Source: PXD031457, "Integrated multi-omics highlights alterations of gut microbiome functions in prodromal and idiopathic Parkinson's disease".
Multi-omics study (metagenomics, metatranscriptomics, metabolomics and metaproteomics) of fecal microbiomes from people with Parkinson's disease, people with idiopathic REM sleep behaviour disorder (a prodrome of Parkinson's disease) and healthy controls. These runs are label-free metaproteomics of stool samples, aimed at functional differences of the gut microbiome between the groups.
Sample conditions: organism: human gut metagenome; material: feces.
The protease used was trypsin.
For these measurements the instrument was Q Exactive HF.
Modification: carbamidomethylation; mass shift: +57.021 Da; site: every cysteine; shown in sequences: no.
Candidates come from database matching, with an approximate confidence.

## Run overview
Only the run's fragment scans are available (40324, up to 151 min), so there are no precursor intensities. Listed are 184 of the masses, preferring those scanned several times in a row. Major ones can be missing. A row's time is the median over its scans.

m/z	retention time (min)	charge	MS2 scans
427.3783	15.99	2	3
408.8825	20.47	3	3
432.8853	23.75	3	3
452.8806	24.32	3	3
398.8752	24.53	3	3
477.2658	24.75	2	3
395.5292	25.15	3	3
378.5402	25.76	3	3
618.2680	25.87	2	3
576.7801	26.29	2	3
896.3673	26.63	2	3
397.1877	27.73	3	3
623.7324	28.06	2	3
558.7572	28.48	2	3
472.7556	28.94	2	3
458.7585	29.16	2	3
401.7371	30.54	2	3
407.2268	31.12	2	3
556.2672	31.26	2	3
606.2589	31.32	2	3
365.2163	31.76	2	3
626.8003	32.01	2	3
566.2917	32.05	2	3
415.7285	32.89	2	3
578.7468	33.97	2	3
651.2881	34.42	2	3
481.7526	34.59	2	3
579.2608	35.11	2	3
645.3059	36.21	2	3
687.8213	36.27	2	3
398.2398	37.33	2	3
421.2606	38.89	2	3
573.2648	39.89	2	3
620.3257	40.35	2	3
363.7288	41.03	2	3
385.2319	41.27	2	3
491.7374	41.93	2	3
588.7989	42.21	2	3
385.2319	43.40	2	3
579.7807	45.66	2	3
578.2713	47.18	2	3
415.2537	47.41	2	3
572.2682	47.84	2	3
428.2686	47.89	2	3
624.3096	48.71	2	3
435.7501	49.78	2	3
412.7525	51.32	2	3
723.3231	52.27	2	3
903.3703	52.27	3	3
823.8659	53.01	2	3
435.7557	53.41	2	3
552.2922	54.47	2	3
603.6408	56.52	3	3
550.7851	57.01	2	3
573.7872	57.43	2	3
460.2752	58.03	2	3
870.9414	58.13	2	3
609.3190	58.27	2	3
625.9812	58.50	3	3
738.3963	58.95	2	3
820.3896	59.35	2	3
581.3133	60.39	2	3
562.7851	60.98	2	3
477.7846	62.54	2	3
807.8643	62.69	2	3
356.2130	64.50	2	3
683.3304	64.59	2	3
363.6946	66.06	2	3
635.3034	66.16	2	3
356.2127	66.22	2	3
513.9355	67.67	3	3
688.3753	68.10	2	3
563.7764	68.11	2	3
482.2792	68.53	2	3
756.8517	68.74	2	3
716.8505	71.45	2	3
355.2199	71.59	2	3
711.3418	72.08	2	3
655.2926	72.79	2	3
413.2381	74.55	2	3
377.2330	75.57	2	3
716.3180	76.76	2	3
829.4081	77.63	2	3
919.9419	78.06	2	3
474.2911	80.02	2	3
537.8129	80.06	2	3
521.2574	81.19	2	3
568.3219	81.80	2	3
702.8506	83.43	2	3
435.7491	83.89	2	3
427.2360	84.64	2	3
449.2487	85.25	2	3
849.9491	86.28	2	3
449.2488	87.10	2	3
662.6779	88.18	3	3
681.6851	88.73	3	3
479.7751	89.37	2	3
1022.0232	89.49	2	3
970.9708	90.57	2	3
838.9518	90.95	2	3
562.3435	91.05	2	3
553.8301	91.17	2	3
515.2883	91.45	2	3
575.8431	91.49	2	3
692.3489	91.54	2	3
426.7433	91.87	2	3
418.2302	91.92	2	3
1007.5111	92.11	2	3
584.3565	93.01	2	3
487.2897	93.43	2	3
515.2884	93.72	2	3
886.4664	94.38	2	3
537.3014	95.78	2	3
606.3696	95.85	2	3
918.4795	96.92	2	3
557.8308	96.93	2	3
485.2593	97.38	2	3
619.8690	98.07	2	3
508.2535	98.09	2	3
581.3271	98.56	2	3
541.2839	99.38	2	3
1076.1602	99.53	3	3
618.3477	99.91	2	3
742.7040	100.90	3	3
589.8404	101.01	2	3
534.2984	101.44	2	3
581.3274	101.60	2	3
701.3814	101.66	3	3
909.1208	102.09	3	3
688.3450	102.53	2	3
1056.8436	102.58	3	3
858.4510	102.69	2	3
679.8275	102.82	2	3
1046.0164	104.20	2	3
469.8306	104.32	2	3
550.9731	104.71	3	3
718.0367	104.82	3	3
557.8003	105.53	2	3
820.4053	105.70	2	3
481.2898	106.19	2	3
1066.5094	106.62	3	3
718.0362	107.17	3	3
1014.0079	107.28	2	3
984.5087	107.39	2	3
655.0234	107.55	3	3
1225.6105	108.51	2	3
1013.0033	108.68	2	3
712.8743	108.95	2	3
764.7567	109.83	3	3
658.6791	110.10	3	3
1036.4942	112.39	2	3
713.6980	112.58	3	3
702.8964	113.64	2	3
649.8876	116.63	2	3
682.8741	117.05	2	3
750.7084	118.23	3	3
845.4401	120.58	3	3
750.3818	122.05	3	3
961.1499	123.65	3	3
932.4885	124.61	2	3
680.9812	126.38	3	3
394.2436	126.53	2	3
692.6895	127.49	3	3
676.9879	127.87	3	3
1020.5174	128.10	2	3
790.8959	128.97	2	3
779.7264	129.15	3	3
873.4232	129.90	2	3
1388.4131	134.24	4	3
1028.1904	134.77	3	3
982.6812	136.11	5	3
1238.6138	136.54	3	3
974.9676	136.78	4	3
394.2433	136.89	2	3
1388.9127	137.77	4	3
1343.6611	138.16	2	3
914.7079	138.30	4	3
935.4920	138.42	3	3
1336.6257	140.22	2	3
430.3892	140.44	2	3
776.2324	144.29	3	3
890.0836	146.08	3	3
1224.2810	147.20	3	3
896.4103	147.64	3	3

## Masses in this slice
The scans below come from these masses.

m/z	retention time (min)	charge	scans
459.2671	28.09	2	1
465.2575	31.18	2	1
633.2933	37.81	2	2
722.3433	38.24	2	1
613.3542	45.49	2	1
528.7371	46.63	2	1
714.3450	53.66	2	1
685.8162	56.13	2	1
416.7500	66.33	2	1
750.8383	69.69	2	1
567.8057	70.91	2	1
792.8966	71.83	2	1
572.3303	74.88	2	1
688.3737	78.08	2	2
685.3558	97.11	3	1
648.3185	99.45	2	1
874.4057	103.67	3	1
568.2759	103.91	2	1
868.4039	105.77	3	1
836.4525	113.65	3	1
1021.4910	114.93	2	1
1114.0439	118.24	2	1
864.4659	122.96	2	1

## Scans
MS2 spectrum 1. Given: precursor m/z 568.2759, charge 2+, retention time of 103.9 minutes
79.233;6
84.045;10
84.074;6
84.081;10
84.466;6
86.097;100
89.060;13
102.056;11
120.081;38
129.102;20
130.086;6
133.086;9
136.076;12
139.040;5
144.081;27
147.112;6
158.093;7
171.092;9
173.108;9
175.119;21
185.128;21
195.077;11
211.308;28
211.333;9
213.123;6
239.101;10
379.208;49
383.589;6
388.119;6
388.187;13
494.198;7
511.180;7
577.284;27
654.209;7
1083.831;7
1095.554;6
Candidate: unassigned

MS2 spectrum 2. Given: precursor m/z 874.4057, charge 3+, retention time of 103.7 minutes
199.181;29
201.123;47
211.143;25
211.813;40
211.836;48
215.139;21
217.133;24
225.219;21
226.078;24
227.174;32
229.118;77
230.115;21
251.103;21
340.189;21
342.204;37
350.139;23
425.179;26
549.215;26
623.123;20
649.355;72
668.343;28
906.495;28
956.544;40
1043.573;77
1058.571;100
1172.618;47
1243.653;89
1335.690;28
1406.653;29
Candidate: M(ox)VCAACDTYPVPGFQGVTPLEYK as its M+2 isotope
Match confidence: 60%
Assigned peaks:
549.22	b5
649.36	y5
668.34	y12^2
906.50	y8
1335.69	y12

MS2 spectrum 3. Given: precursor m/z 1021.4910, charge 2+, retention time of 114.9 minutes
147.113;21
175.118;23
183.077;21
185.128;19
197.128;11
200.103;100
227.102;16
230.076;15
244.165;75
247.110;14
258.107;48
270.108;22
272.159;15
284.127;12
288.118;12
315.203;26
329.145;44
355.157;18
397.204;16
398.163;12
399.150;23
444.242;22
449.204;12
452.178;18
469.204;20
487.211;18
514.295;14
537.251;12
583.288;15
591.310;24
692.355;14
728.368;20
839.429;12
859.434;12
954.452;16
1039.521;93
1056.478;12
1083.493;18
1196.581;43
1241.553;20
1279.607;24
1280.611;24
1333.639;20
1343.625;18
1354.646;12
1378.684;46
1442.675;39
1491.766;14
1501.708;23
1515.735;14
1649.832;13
Candidate: AQESAIVM(ox)LEDFTFEAPK
Match confidence: 99%
Assigned peaks:
147.11	y1
183.08	b2-NH3
185.13	AI internal
200.10	b2
244.17	y2
247.11	VM(ox) internal
258.11	QE internal
270.11	ESA-H2O internal
272.16	SAI internal
288.12	ESA internal
315.20	y3
329.15	b3
398.16	b4-H2O
399.15	b4-NH3
444.24	y4
449.20	TFEA internal
469.20	b5-H2O
487.21	b5
591.31	y5
692.36	y6
839.43	y7
954.45	y8
1083.49	y9
1196.58	y10
1279.61	y11-CH4SO
1280.61	y11-CH4SO iso1
1343.63	y11
1378.68	y12-CH4SO
1442.68	y12
1491.77	y13-CH4SO
1649.83	y15-CH4SO

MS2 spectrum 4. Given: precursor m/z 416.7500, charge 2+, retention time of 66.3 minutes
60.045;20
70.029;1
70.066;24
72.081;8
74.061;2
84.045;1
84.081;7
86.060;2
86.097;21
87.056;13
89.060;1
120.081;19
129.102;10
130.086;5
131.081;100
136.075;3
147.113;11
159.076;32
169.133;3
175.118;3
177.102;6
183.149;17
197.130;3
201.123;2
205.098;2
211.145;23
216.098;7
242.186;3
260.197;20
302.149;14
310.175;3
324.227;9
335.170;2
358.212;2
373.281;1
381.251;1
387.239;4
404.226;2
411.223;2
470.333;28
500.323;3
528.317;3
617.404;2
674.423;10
Candidate: SAGFPIIK
Match confidence: 99%
Assigned peaks:
60.05	a1
70.07	immonium P
84.08	immonium K-NH3
86.10	immonium L/I
120.08	immonium F
129.10	y1-H2O
130.09	y1-NH3
131.08	a2
147.11	y1
159.08	b2
177.10	GF-CO internal
183.15	PI-CO internal
205.10	GF internal
211.15	PI internal
216.10	b3
242.19	y2-H2O
260.20	y2
302.15	GFP internal
324.23	PII internal
358.21	FPI internal
373.28	y3
470.33	y4
617.40	y5
674.42	y6

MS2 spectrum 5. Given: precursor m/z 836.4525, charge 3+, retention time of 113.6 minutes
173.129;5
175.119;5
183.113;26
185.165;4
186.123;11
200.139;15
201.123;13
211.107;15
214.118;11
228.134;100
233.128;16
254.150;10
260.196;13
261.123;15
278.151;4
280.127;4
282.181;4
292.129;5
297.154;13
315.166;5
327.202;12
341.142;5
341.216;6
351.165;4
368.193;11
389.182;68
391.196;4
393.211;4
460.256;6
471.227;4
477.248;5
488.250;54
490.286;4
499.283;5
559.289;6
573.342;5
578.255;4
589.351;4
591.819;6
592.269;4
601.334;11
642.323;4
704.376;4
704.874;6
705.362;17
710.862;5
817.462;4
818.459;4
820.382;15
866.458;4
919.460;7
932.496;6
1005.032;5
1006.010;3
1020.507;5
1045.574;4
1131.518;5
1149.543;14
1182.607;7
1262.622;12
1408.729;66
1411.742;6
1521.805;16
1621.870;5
Candidate: INVTAPYQVIPEHLDIDVTELK
Match confidence: 99%
Assigned peaks:
173.13	VT-CO internal
183.11	VT-H2O internal
186.12	NV-CO internal
200.14	a2
201.12	VT internal
211.11	b2-NH3
214.12	NV internal
228.13	b2
233.13	PY-CO internal
260.20	y2
261.12	PY internal
292.13	YQ internal
297.15	NVT-H2O internal
315.17	NVT internal
327.20	b3
341.22	QVI internal
389.18	PYQ internal
391.20	YQV internal
477.25	IPEH internal
488.25	PYQV internal
490.29	y4
499.28	b5
589.35	y5
591.82	y10^2
592.27	PEHLD internal
601.33	PYQVI internal
704.38	y6
704.87	y12^2
705.36	PEHLDI internal
817.46	y7
818.46	y7 iso1
866.46	y15-NH3^2
932.50	y8
1005.03	y17^2
1045.57	y9
1408.73	y12
1521.81	y13

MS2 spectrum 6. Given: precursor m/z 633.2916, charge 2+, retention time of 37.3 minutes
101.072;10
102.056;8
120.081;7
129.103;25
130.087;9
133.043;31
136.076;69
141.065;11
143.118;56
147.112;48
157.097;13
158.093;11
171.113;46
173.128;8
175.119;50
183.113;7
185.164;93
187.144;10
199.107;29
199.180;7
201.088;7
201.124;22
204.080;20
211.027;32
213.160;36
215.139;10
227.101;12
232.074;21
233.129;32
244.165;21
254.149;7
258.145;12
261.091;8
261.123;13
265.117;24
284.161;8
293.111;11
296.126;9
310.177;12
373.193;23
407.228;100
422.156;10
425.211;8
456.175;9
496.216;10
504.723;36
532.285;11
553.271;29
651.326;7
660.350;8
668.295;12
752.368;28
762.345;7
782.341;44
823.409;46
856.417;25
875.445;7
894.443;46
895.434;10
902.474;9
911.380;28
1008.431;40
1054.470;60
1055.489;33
Candidate: GLSPENDQSYR
Match confidence: 99%
Assigned peaks:
101.07	immonium Q
102.06	immonium E
136.08	immonium Y
143.12	a2
158.09	y1-NH3
171.11	b2
175.12	y1
258.15	b3
425.21	y3
456.18	PEND internal
496.22	y8-NH3^2
504.72	y8^2
553.27	y4
668.30	y5
782.34	y6
911.38	y7
1008.43	y8

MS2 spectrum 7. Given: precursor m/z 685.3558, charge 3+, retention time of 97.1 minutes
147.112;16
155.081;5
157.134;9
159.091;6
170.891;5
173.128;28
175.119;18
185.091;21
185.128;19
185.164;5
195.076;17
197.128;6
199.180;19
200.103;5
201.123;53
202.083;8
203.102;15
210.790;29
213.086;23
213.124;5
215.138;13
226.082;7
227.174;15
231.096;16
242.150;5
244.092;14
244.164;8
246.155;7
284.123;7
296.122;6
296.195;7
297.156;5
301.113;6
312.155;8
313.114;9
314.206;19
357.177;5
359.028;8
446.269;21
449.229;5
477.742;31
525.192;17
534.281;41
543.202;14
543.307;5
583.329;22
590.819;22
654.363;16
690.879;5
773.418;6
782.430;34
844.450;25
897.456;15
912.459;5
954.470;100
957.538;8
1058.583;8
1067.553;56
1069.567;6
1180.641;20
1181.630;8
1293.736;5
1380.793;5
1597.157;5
Candidate: ETENSLSLLIGDQAHSIAR
Match confidence: 99%
Assigned peaks:
157.13	IA-CO internal
173.13	SL-CO internal
175.12	y1
185.13	IA internal
199.18	LL-CO internal
200.10	QA internal
201.12	SL internal
202.08	NS internal
203.10	a2
213.09	b2-H2O
226.08	EN-H2O internal
227.17	LL internal
231.10	b2
244.09	EN internal
246.16	y2
296.20	LSL-H2O internal
301.11	GDQ internal
314.21	LSL internal
446.27	y4
449.23	y8^2
477.74	y9^2
534.28	y10^2
543.20	b5-H2O
583.33	y5
590.82	y11^2
654.36	y6
690.88	y13^2
782.43	y7
897.46	y8
954.47	y9
1067.55	y10
1180.64	y11
1181.63	y11 iso1
1293.74	y12

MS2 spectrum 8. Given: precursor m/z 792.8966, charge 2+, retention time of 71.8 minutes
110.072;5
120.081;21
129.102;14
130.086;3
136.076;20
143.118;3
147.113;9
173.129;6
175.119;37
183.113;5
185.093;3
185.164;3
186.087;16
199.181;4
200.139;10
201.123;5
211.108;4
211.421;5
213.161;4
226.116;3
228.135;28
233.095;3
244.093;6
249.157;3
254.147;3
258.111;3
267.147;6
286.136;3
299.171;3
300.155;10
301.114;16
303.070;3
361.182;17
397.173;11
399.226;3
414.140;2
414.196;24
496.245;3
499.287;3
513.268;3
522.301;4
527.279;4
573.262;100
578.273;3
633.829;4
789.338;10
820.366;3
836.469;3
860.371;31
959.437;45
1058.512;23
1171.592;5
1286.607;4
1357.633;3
Candidate: LNADLVVATDPDADR
Match confidence: 99%
Assigned peaks:
175.12	y1
185.16	LV-CO internal
186.09	NA internal
200.14	a2
211.11	b2-NH3
213.16	LV internal
228.14	b2
299.17	b3
300.16	ADL internal
301.11	NAD internal
361.18	y3
397.17	b4-NH3
399.23	ADLV internal
414.20	b4
499.29	a5
527.28	b5
573.26	y5
789.34	y7
860.37	y8
959.44	y9
1058.51	y10
1171.59	y11
1286.61	y12
1357.63	y13

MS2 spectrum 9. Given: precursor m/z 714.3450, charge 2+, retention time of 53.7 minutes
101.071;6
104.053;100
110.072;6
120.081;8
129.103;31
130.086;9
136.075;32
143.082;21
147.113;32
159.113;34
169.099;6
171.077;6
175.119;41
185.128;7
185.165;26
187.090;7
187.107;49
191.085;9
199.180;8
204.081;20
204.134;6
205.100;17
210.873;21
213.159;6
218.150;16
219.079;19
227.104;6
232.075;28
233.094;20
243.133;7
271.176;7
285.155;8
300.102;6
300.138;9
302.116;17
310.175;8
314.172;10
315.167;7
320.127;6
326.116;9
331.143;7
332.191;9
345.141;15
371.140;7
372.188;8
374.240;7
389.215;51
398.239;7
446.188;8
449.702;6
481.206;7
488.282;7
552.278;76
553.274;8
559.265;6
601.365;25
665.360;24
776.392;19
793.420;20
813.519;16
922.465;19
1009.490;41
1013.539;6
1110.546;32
Candidate: VSMTSEQIYGNAK
Match confidence: 99%
Assigned peaks:
101.07	immonium Q
104.05	immonium M
129.10	y1-H2O
130.09	y1-NH3
136.08	immonium Y
147.11	y1
159.11	a2
169.10	b2-H2O
187.11	b2
191.09	SM-CO internal
205.10	MT-CO internal
218.15	y2
219.08	SM internal
233.09	MT internal
300.14	b3-H2O
302.12	SMT-H2O internal
315.17	y3-NH3
320.13	SMT internal
332.19	y3
345.14	SEQ internal
372.19	y4-NH3
389.22	y4
446.19	TSEQ internal
552.28	y5
553.27	y5 iso1
665.36	y6
776.39	y7-NH3
793.42	y7
922.47	y8
1009.49	y9
1110.55	y10

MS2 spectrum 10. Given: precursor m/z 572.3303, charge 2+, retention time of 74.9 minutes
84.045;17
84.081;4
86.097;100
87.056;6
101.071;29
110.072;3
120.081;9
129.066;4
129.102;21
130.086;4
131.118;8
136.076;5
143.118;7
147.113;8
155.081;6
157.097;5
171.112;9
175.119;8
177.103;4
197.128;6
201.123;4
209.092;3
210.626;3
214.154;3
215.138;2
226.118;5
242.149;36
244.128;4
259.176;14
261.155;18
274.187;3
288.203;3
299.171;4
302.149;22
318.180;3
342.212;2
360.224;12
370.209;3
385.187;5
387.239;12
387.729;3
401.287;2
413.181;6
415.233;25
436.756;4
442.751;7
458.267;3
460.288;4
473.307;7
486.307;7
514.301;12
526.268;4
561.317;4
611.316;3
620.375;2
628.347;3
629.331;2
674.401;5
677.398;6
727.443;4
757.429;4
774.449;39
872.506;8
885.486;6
Candidate: AGLQPGFLVNK
Match confidence: 99%
Assigned peaks:
84.05	immonium Q-NH3
84.08	immonium K-NH3
86.10	immonium L/I
87.06	immonium N
101.07	a2
120.08	immonium F
129.07	b2
129.10	y1-H2O
130.09	y1-NH3
143.12	GL-CO internal
147.11	y1
155.08	PG internal
171.11	GL internal
214.15	a3
226.12	QP internal
242.15	b3
244.13	y2-NH3
261.16	y2
299.17	GLQ internal
302.15	PGF internal
318.18	GFL internal
342.21	y3-H2O
360.22	y3
370.21	b4
387.73	y7^2
415.23	PGFL internal
473.31	y4
514.30	PGFLV internal
620.38	y5
628.35	PGFLVN internal
677.40	y6
757.43	y7-NH3
774.45	y7
885.49	y8-NH3

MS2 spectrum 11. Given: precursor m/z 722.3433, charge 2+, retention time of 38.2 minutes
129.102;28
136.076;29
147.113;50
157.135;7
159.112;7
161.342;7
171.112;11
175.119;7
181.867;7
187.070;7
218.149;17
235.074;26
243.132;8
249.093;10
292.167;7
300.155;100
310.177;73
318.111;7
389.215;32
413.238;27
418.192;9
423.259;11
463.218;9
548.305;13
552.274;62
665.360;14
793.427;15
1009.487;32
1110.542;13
Against scan 9, this peptide measures about 16.00 Da heavier. Recurring here: scan 9's y1, y2, y4, y5, y6, y7, y9 and y10.
Candidate: VSM(ox)TSEQIYGNAK
Match confidence: 99%
Assigned peaks:
129.10	y1-H2O
136.08	immonium Y
147.11	y1
159.11	a2
218.15	y2
235.07	SM(ox) internal
249.09	M(ox)T internal
389.22	y4
552.27	y5
665.36	y6
793.43	y7
1009.49	y9
1110.54	y10

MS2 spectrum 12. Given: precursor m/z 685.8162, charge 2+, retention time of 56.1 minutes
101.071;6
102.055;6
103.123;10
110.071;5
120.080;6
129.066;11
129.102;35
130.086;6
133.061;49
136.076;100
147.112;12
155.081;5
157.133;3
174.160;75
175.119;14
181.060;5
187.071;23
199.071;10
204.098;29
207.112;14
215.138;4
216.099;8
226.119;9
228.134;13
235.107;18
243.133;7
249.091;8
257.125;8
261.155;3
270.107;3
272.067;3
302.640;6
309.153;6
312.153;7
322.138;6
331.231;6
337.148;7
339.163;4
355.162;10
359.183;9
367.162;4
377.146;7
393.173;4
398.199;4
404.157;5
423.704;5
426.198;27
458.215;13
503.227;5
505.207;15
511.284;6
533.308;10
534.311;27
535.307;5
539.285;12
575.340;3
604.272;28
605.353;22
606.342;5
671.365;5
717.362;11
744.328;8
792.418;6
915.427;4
Candidate: TM(ox)QQVLESAYAN
Match confidence: 99%
Assigned peaks:
101.07	immonium Q
102.06	immonium E
133.06	y1
136.08	immonium Y
187.07	y2-NH3
204.10	y2
249.09	b2
322.14	SAY internal
367.16	y3
377.15	b3
393.17	SAYA internal
404.16	M(ox)QQ internal
503.23	M(ox)QQV internal
505.21	b4
604.27	b5
717.36	b6
915.43	b8-H2O

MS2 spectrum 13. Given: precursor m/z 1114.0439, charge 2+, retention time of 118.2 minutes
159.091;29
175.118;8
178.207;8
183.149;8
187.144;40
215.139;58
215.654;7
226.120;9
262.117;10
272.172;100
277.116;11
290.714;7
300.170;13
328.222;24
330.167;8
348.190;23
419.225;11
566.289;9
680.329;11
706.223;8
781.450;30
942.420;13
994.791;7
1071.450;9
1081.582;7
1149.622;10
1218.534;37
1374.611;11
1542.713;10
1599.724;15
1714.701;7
Candidate: TILWNGPAGVFEFDNFAGGSK
Match confidence: 99%
Assigned peaks:
159.09	immonium W
187.14	a2
215.14	b2
226.12	GPA internal
262.12	NF internal
272.17	LW-CO internal
277.12	FE internal
300.17	LW internal
328.22	b3
330.17	y4-H2O
348.19	y4
419.23	y5
566.29	y6
680.33	y7
942.42	y9
1071.45	y10
1218.53	y11
1374.61	y13
1542.71	y15
1599.72	y16

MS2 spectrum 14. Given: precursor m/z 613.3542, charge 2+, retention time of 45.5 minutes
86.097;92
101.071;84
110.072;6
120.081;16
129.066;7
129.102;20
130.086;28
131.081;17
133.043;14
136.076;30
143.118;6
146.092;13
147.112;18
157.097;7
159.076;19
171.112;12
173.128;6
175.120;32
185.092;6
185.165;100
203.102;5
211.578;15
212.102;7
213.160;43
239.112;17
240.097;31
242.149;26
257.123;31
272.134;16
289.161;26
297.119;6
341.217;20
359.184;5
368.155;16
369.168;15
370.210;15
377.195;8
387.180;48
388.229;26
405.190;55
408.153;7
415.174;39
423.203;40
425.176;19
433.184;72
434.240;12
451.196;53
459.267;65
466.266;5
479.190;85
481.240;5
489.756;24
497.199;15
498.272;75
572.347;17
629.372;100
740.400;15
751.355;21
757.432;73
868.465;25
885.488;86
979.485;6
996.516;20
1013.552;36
Candidate: VLQQQGLAVNR
Match confidence: 99%
Assigned peaks:
86.10	immonium L/I
101.07	immonium Q
143.12	GL-CO internal
171.11	GL internal
175.12	y1
185.17	a2
213.16	b2
242.15	LQ internal
257.12	QQ internal
272.13	y2-NH3
289.16	y2
341.22	b3
370.21	LQQ internal
388.23	y3
459.27	y4
498.27	LQQQ internal
572.35	y5
629.37	y6
740.40	y7-NH3
757.43	y7
868.47	y8-NH3
885.49	y8
996.52	y9-NH3
1013.55	y9

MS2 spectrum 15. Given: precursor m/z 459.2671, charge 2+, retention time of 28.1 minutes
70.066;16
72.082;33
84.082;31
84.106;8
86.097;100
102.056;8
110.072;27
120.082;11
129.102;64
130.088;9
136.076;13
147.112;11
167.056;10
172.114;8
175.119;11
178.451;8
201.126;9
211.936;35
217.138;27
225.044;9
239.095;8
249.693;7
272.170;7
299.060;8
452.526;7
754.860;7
Candidate: unidentified

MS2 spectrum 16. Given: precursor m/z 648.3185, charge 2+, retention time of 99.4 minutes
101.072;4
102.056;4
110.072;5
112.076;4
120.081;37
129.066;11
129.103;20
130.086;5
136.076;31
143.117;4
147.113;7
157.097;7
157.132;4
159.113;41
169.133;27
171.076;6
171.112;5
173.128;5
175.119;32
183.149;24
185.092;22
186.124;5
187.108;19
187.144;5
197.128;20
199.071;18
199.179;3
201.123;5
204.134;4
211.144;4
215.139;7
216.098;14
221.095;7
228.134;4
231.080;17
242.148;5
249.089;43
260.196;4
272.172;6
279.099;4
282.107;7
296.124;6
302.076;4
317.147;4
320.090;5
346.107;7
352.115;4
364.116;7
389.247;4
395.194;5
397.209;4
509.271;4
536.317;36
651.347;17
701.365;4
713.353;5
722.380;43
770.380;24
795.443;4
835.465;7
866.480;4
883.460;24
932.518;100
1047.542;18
Candidate: M(ox)TDPIADFLTR
Match confidence: 99%
Assigned peaks:
120.08	immonium F
175.12	y1
183.15	PI-CO internal
185.09	b2-CH4SO
187.14	LT-CO internal
197.13	LT-H2O internal
211.14	PI internal
215.14	LT internal
221.10	a2
231.08	b2-H2O
249.09	b2
346.11	b3-H2O
364.12	b3
389.25	y3
397.21	DPIA internal
536.32	y4
651.35	y5
722.38	y6
835.47	y7
932.52	y8
1047.54	y9

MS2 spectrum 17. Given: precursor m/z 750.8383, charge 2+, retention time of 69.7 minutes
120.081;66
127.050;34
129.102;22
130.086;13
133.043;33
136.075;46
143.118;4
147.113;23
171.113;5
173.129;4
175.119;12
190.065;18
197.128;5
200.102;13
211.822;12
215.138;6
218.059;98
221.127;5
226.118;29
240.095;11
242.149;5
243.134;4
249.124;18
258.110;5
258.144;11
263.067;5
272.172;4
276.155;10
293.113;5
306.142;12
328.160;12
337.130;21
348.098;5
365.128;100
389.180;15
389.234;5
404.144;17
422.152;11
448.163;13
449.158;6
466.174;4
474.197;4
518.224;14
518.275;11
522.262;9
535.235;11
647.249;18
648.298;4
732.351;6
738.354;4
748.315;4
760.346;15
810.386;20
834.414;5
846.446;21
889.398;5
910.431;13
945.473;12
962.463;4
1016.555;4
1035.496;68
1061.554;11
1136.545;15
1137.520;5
Candidate: CGFTPQYEELEK
Match confidence: 99%
Assigned peaks:
120.08	immonium F
129.10	y1-H2O
130.09	y1-NH3
133.04	a1
136.08	immonium Y
147.11	y1
190.07	a2
215.14	EL-CO internal
218.06	b2
221.13	FT-CO internal
226.12	PQ internal
243.13	EL internal
249.12	FT internal
258.14	y2-H2O
276.16	y2
293.11	YE internal
306.14	GFT internal
337.13	a3
365.13	b3
389.18	PQY internal
389.23	y3
404.14	YEE-H2O internal
422.15	YEE internal
448.16	b4-H2O
466.17	b4
518.22	PQYE internal
518.28	y4
760.35	PQYEEL internal
810.39	y6
1035.50	y8
1136.55	y9
Looks chimeric with: AQQIVQSVIDSGEK, 2+, precursor 751.40. Ions: b2 200.10, b3 328.16, y5 535.24, y8 834.41, y9 962.46, y10 1061.55

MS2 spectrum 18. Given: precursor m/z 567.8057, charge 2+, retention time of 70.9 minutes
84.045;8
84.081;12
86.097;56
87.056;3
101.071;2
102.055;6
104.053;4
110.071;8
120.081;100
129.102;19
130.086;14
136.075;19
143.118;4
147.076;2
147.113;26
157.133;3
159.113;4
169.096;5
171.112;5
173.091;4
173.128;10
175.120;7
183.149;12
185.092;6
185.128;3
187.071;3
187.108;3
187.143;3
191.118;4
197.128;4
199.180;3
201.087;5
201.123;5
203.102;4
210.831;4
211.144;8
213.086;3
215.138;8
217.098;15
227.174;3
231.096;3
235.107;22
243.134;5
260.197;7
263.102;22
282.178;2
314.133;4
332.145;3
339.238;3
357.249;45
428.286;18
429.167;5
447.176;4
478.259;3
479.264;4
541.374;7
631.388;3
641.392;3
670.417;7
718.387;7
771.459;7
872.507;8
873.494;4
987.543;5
Candidate: FDTTEIAPLK
Match confidence: 99%
Assigned peaks:
84.05	immonium E-H2O
84.08	immonium K-NH3
86.10	immonium L/I
102.06	immonium E
120.08	immonium F
129.10	y1-H2O
130.09	y1-NH3
147.11	y1
157.13	IA-CO internal
169.10	AP internal
183.15	PL-CO internal
185.09	TT-H2O internal
185.13	IA internal
203.10	TT internal
211.14	PL internal
213.09	TE-H2O internal
215.14	EI-CO internal
231.10	TE internal
235.11	a2
243.13	EI internal
260.20	y2
263.10	b2
282.18	IAP internal
314.13	TTE-H2O internal
332.15	TTE internal
339.24	y3-H2O
357.25	y3
428.29	y4
447.18	DTTE internal
541.37	y5
670.42	y6
771.46	y7
872.51	y8
987.54	y9

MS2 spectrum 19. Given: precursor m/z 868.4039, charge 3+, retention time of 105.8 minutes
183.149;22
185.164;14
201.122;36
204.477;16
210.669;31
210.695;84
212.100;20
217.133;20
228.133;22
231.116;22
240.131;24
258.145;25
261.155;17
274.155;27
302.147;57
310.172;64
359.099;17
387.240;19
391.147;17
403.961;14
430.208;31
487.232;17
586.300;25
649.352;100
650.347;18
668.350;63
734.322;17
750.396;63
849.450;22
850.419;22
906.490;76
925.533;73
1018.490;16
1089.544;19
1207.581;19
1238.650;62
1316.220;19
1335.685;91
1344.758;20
Candidate: MVCAACDTYPVPGFQGVTPLEYK
Match confidence: 90%
Assigned peaks:
201.12	VT internal
231.12	b2
240.13	GVT-H2O internal
258.15	GVT internal
302.15	PGF internal
310.17	y2
391.15	b3
430.21	PGFQ internal
487.23	PGFQG internal
586.30	PGFQGV internal
649.35	y5
650.35	y5 iso1
668.35	y12^2
750.40	y6
849.45	y7
906.49	y8
1238.65	y11
1335.69	y12

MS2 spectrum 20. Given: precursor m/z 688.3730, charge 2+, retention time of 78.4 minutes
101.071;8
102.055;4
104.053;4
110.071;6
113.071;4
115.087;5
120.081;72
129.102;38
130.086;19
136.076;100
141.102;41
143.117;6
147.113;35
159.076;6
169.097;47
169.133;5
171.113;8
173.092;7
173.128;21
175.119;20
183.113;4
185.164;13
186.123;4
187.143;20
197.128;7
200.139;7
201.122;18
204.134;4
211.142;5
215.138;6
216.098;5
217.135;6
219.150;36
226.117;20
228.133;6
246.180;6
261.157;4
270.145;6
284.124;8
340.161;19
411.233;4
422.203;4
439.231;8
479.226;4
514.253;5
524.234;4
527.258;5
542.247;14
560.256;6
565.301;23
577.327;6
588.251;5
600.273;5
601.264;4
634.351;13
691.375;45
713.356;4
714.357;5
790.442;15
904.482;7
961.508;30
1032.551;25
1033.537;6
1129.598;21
Candidate: VFPAGNVGGPSFVK
Match confidence: 99%
Assigned peaks:
120.08	immonium F
129.10	y1-H2O
130.09	y1-NH3
147.11	y1
219.15	a2
226.12	PAG internal
246.18	y2
340.16	PAGN internal
439.23	PAGNV internal
565.30	y12^2
577.33	y5
634.35	y6
691.38	y7
790.44	y8
904.48	y9
961.51	y10
1032.55	y11
1033.54	y11 iso1
1129.60	y12

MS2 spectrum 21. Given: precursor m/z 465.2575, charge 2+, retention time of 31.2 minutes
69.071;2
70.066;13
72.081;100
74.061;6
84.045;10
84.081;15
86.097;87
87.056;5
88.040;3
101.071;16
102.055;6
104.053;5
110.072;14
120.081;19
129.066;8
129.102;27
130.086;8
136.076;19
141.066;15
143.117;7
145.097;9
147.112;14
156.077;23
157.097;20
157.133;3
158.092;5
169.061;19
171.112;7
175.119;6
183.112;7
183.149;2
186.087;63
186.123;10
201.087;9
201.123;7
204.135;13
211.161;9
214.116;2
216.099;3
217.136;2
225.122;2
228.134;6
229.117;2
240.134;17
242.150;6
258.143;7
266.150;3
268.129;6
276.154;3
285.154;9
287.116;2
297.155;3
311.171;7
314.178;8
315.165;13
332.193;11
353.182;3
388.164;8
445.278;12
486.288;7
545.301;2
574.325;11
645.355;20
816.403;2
Candidate: ANVAELQGK
Match confidence: 95%
Assigned peaks:
72.08	immonium V
84.05	immonium E-H2O
84.08	immonium K-NH3
86.10	immonium L/I
87.06	immonium N
101.07	immonium Q
102.06	immonium E
129.10	y1-H2O
130.09	y1-NH3
143.12	VA-CO internal
147.11	y1
158.09	a2
169.06	b2-NH3
171.11	VA internal
186.09	b2
186.12	y2-H2O
201.09	AE internal
204.14	y2
214.12	NV internal
242.15	LQ internal
268.13	b3-NH3
285.15	b3
314.18	y6-H2O^2
315.17	y3-NH3
332.19	y3
445.28	y4
574.33	y5
645.36	y6

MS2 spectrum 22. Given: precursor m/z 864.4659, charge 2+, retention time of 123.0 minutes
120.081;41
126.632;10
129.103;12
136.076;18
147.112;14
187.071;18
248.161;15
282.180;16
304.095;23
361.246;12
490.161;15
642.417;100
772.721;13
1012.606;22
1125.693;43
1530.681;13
Candidate: DAMGDILEQLPLALTK
Match confidence: 99%
Assigned peaks:
129.10	y1-H2O
147.11	y1
187.07	b2
248.16	y2
282.18	PLA internal
304.10	MGD internal
361.25	y3
490.16	b5
642.42	y6
1012.61	y9
1125.69	y10

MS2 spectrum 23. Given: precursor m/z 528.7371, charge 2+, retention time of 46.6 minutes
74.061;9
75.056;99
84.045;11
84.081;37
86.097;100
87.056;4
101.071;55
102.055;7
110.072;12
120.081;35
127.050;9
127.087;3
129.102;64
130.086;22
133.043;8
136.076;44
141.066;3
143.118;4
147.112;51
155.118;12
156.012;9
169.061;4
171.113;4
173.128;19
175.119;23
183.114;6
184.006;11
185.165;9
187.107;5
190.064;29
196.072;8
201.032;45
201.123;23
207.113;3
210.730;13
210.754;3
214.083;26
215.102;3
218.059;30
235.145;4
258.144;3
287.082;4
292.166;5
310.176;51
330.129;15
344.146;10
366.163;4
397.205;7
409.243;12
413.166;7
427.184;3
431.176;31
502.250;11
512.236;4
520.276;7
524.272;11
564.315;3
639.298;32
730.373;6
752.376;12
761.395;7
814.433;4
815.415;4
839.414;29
Candidate: GCSIDDVYK
Match confidence: 99%
Assigned peaks:
84.08	immonium K-NH3
86.10	immonium L/I
129.10	y1-H2O
130.09	y1-NH3
133.04	immonium C(cam)
136.08	immonium Y
147.11	y1
190.06	a2
218.06	b2
287.08	b3-H2O
292.17	y2-H2O
310.18	y2
330.13	DDV internal
344.15	IDD internal
409.24	y3
431.18	SIDD internal
524.27	y4
639.30	y5
752.38	y6
839.41	y7

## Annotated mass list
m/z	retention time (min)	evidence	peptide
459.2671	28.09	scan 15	no label
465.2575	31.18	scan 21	ANVAELQGK
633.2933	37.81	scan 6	GLSPENDQSYR
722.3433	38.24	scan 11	VSM(ox)TSEQIYGNAK
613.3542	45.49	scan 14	VLQQQGLAVNR
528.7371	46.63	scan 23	GCSIDDVYK
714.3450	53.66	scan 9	VSMTSEQIYGNAK
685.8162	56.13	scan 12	TM(ox)QQVLESAYAN
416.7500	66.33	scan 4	SAGFPIIK
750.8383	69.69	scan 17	CGFTPQYEELEK
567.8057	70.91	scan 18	FDTTEIAPLK
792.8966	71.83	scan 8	LNADLVVATDPDADR
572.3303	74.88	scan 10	AGLQPGFLVNK
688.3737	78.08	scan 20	VFPAGNVGGPSFVK
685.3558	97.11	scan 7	ETENSLSLLIGDQAHSIAR
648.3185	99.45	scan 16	M(ox)TDPIADFLTR
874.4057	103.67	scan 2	M(ox)VCAACDTYPVPGFQGVTPLEYK as its M+2 isotope (uncertain)
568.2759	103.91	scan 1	no label
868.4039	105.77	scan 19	MVCAACDTYPVPGFQGVTPLEYK
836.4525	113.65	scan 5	INVTAPYQVIPEHLDIDVTELK
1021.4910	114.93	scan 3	AQESAIVM(ox)LEDFTFEAPK
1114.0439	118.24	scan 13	TILWNGPAGVFEFDNFAGGSK
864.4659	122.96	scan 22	DAMGDILEQLPLALTK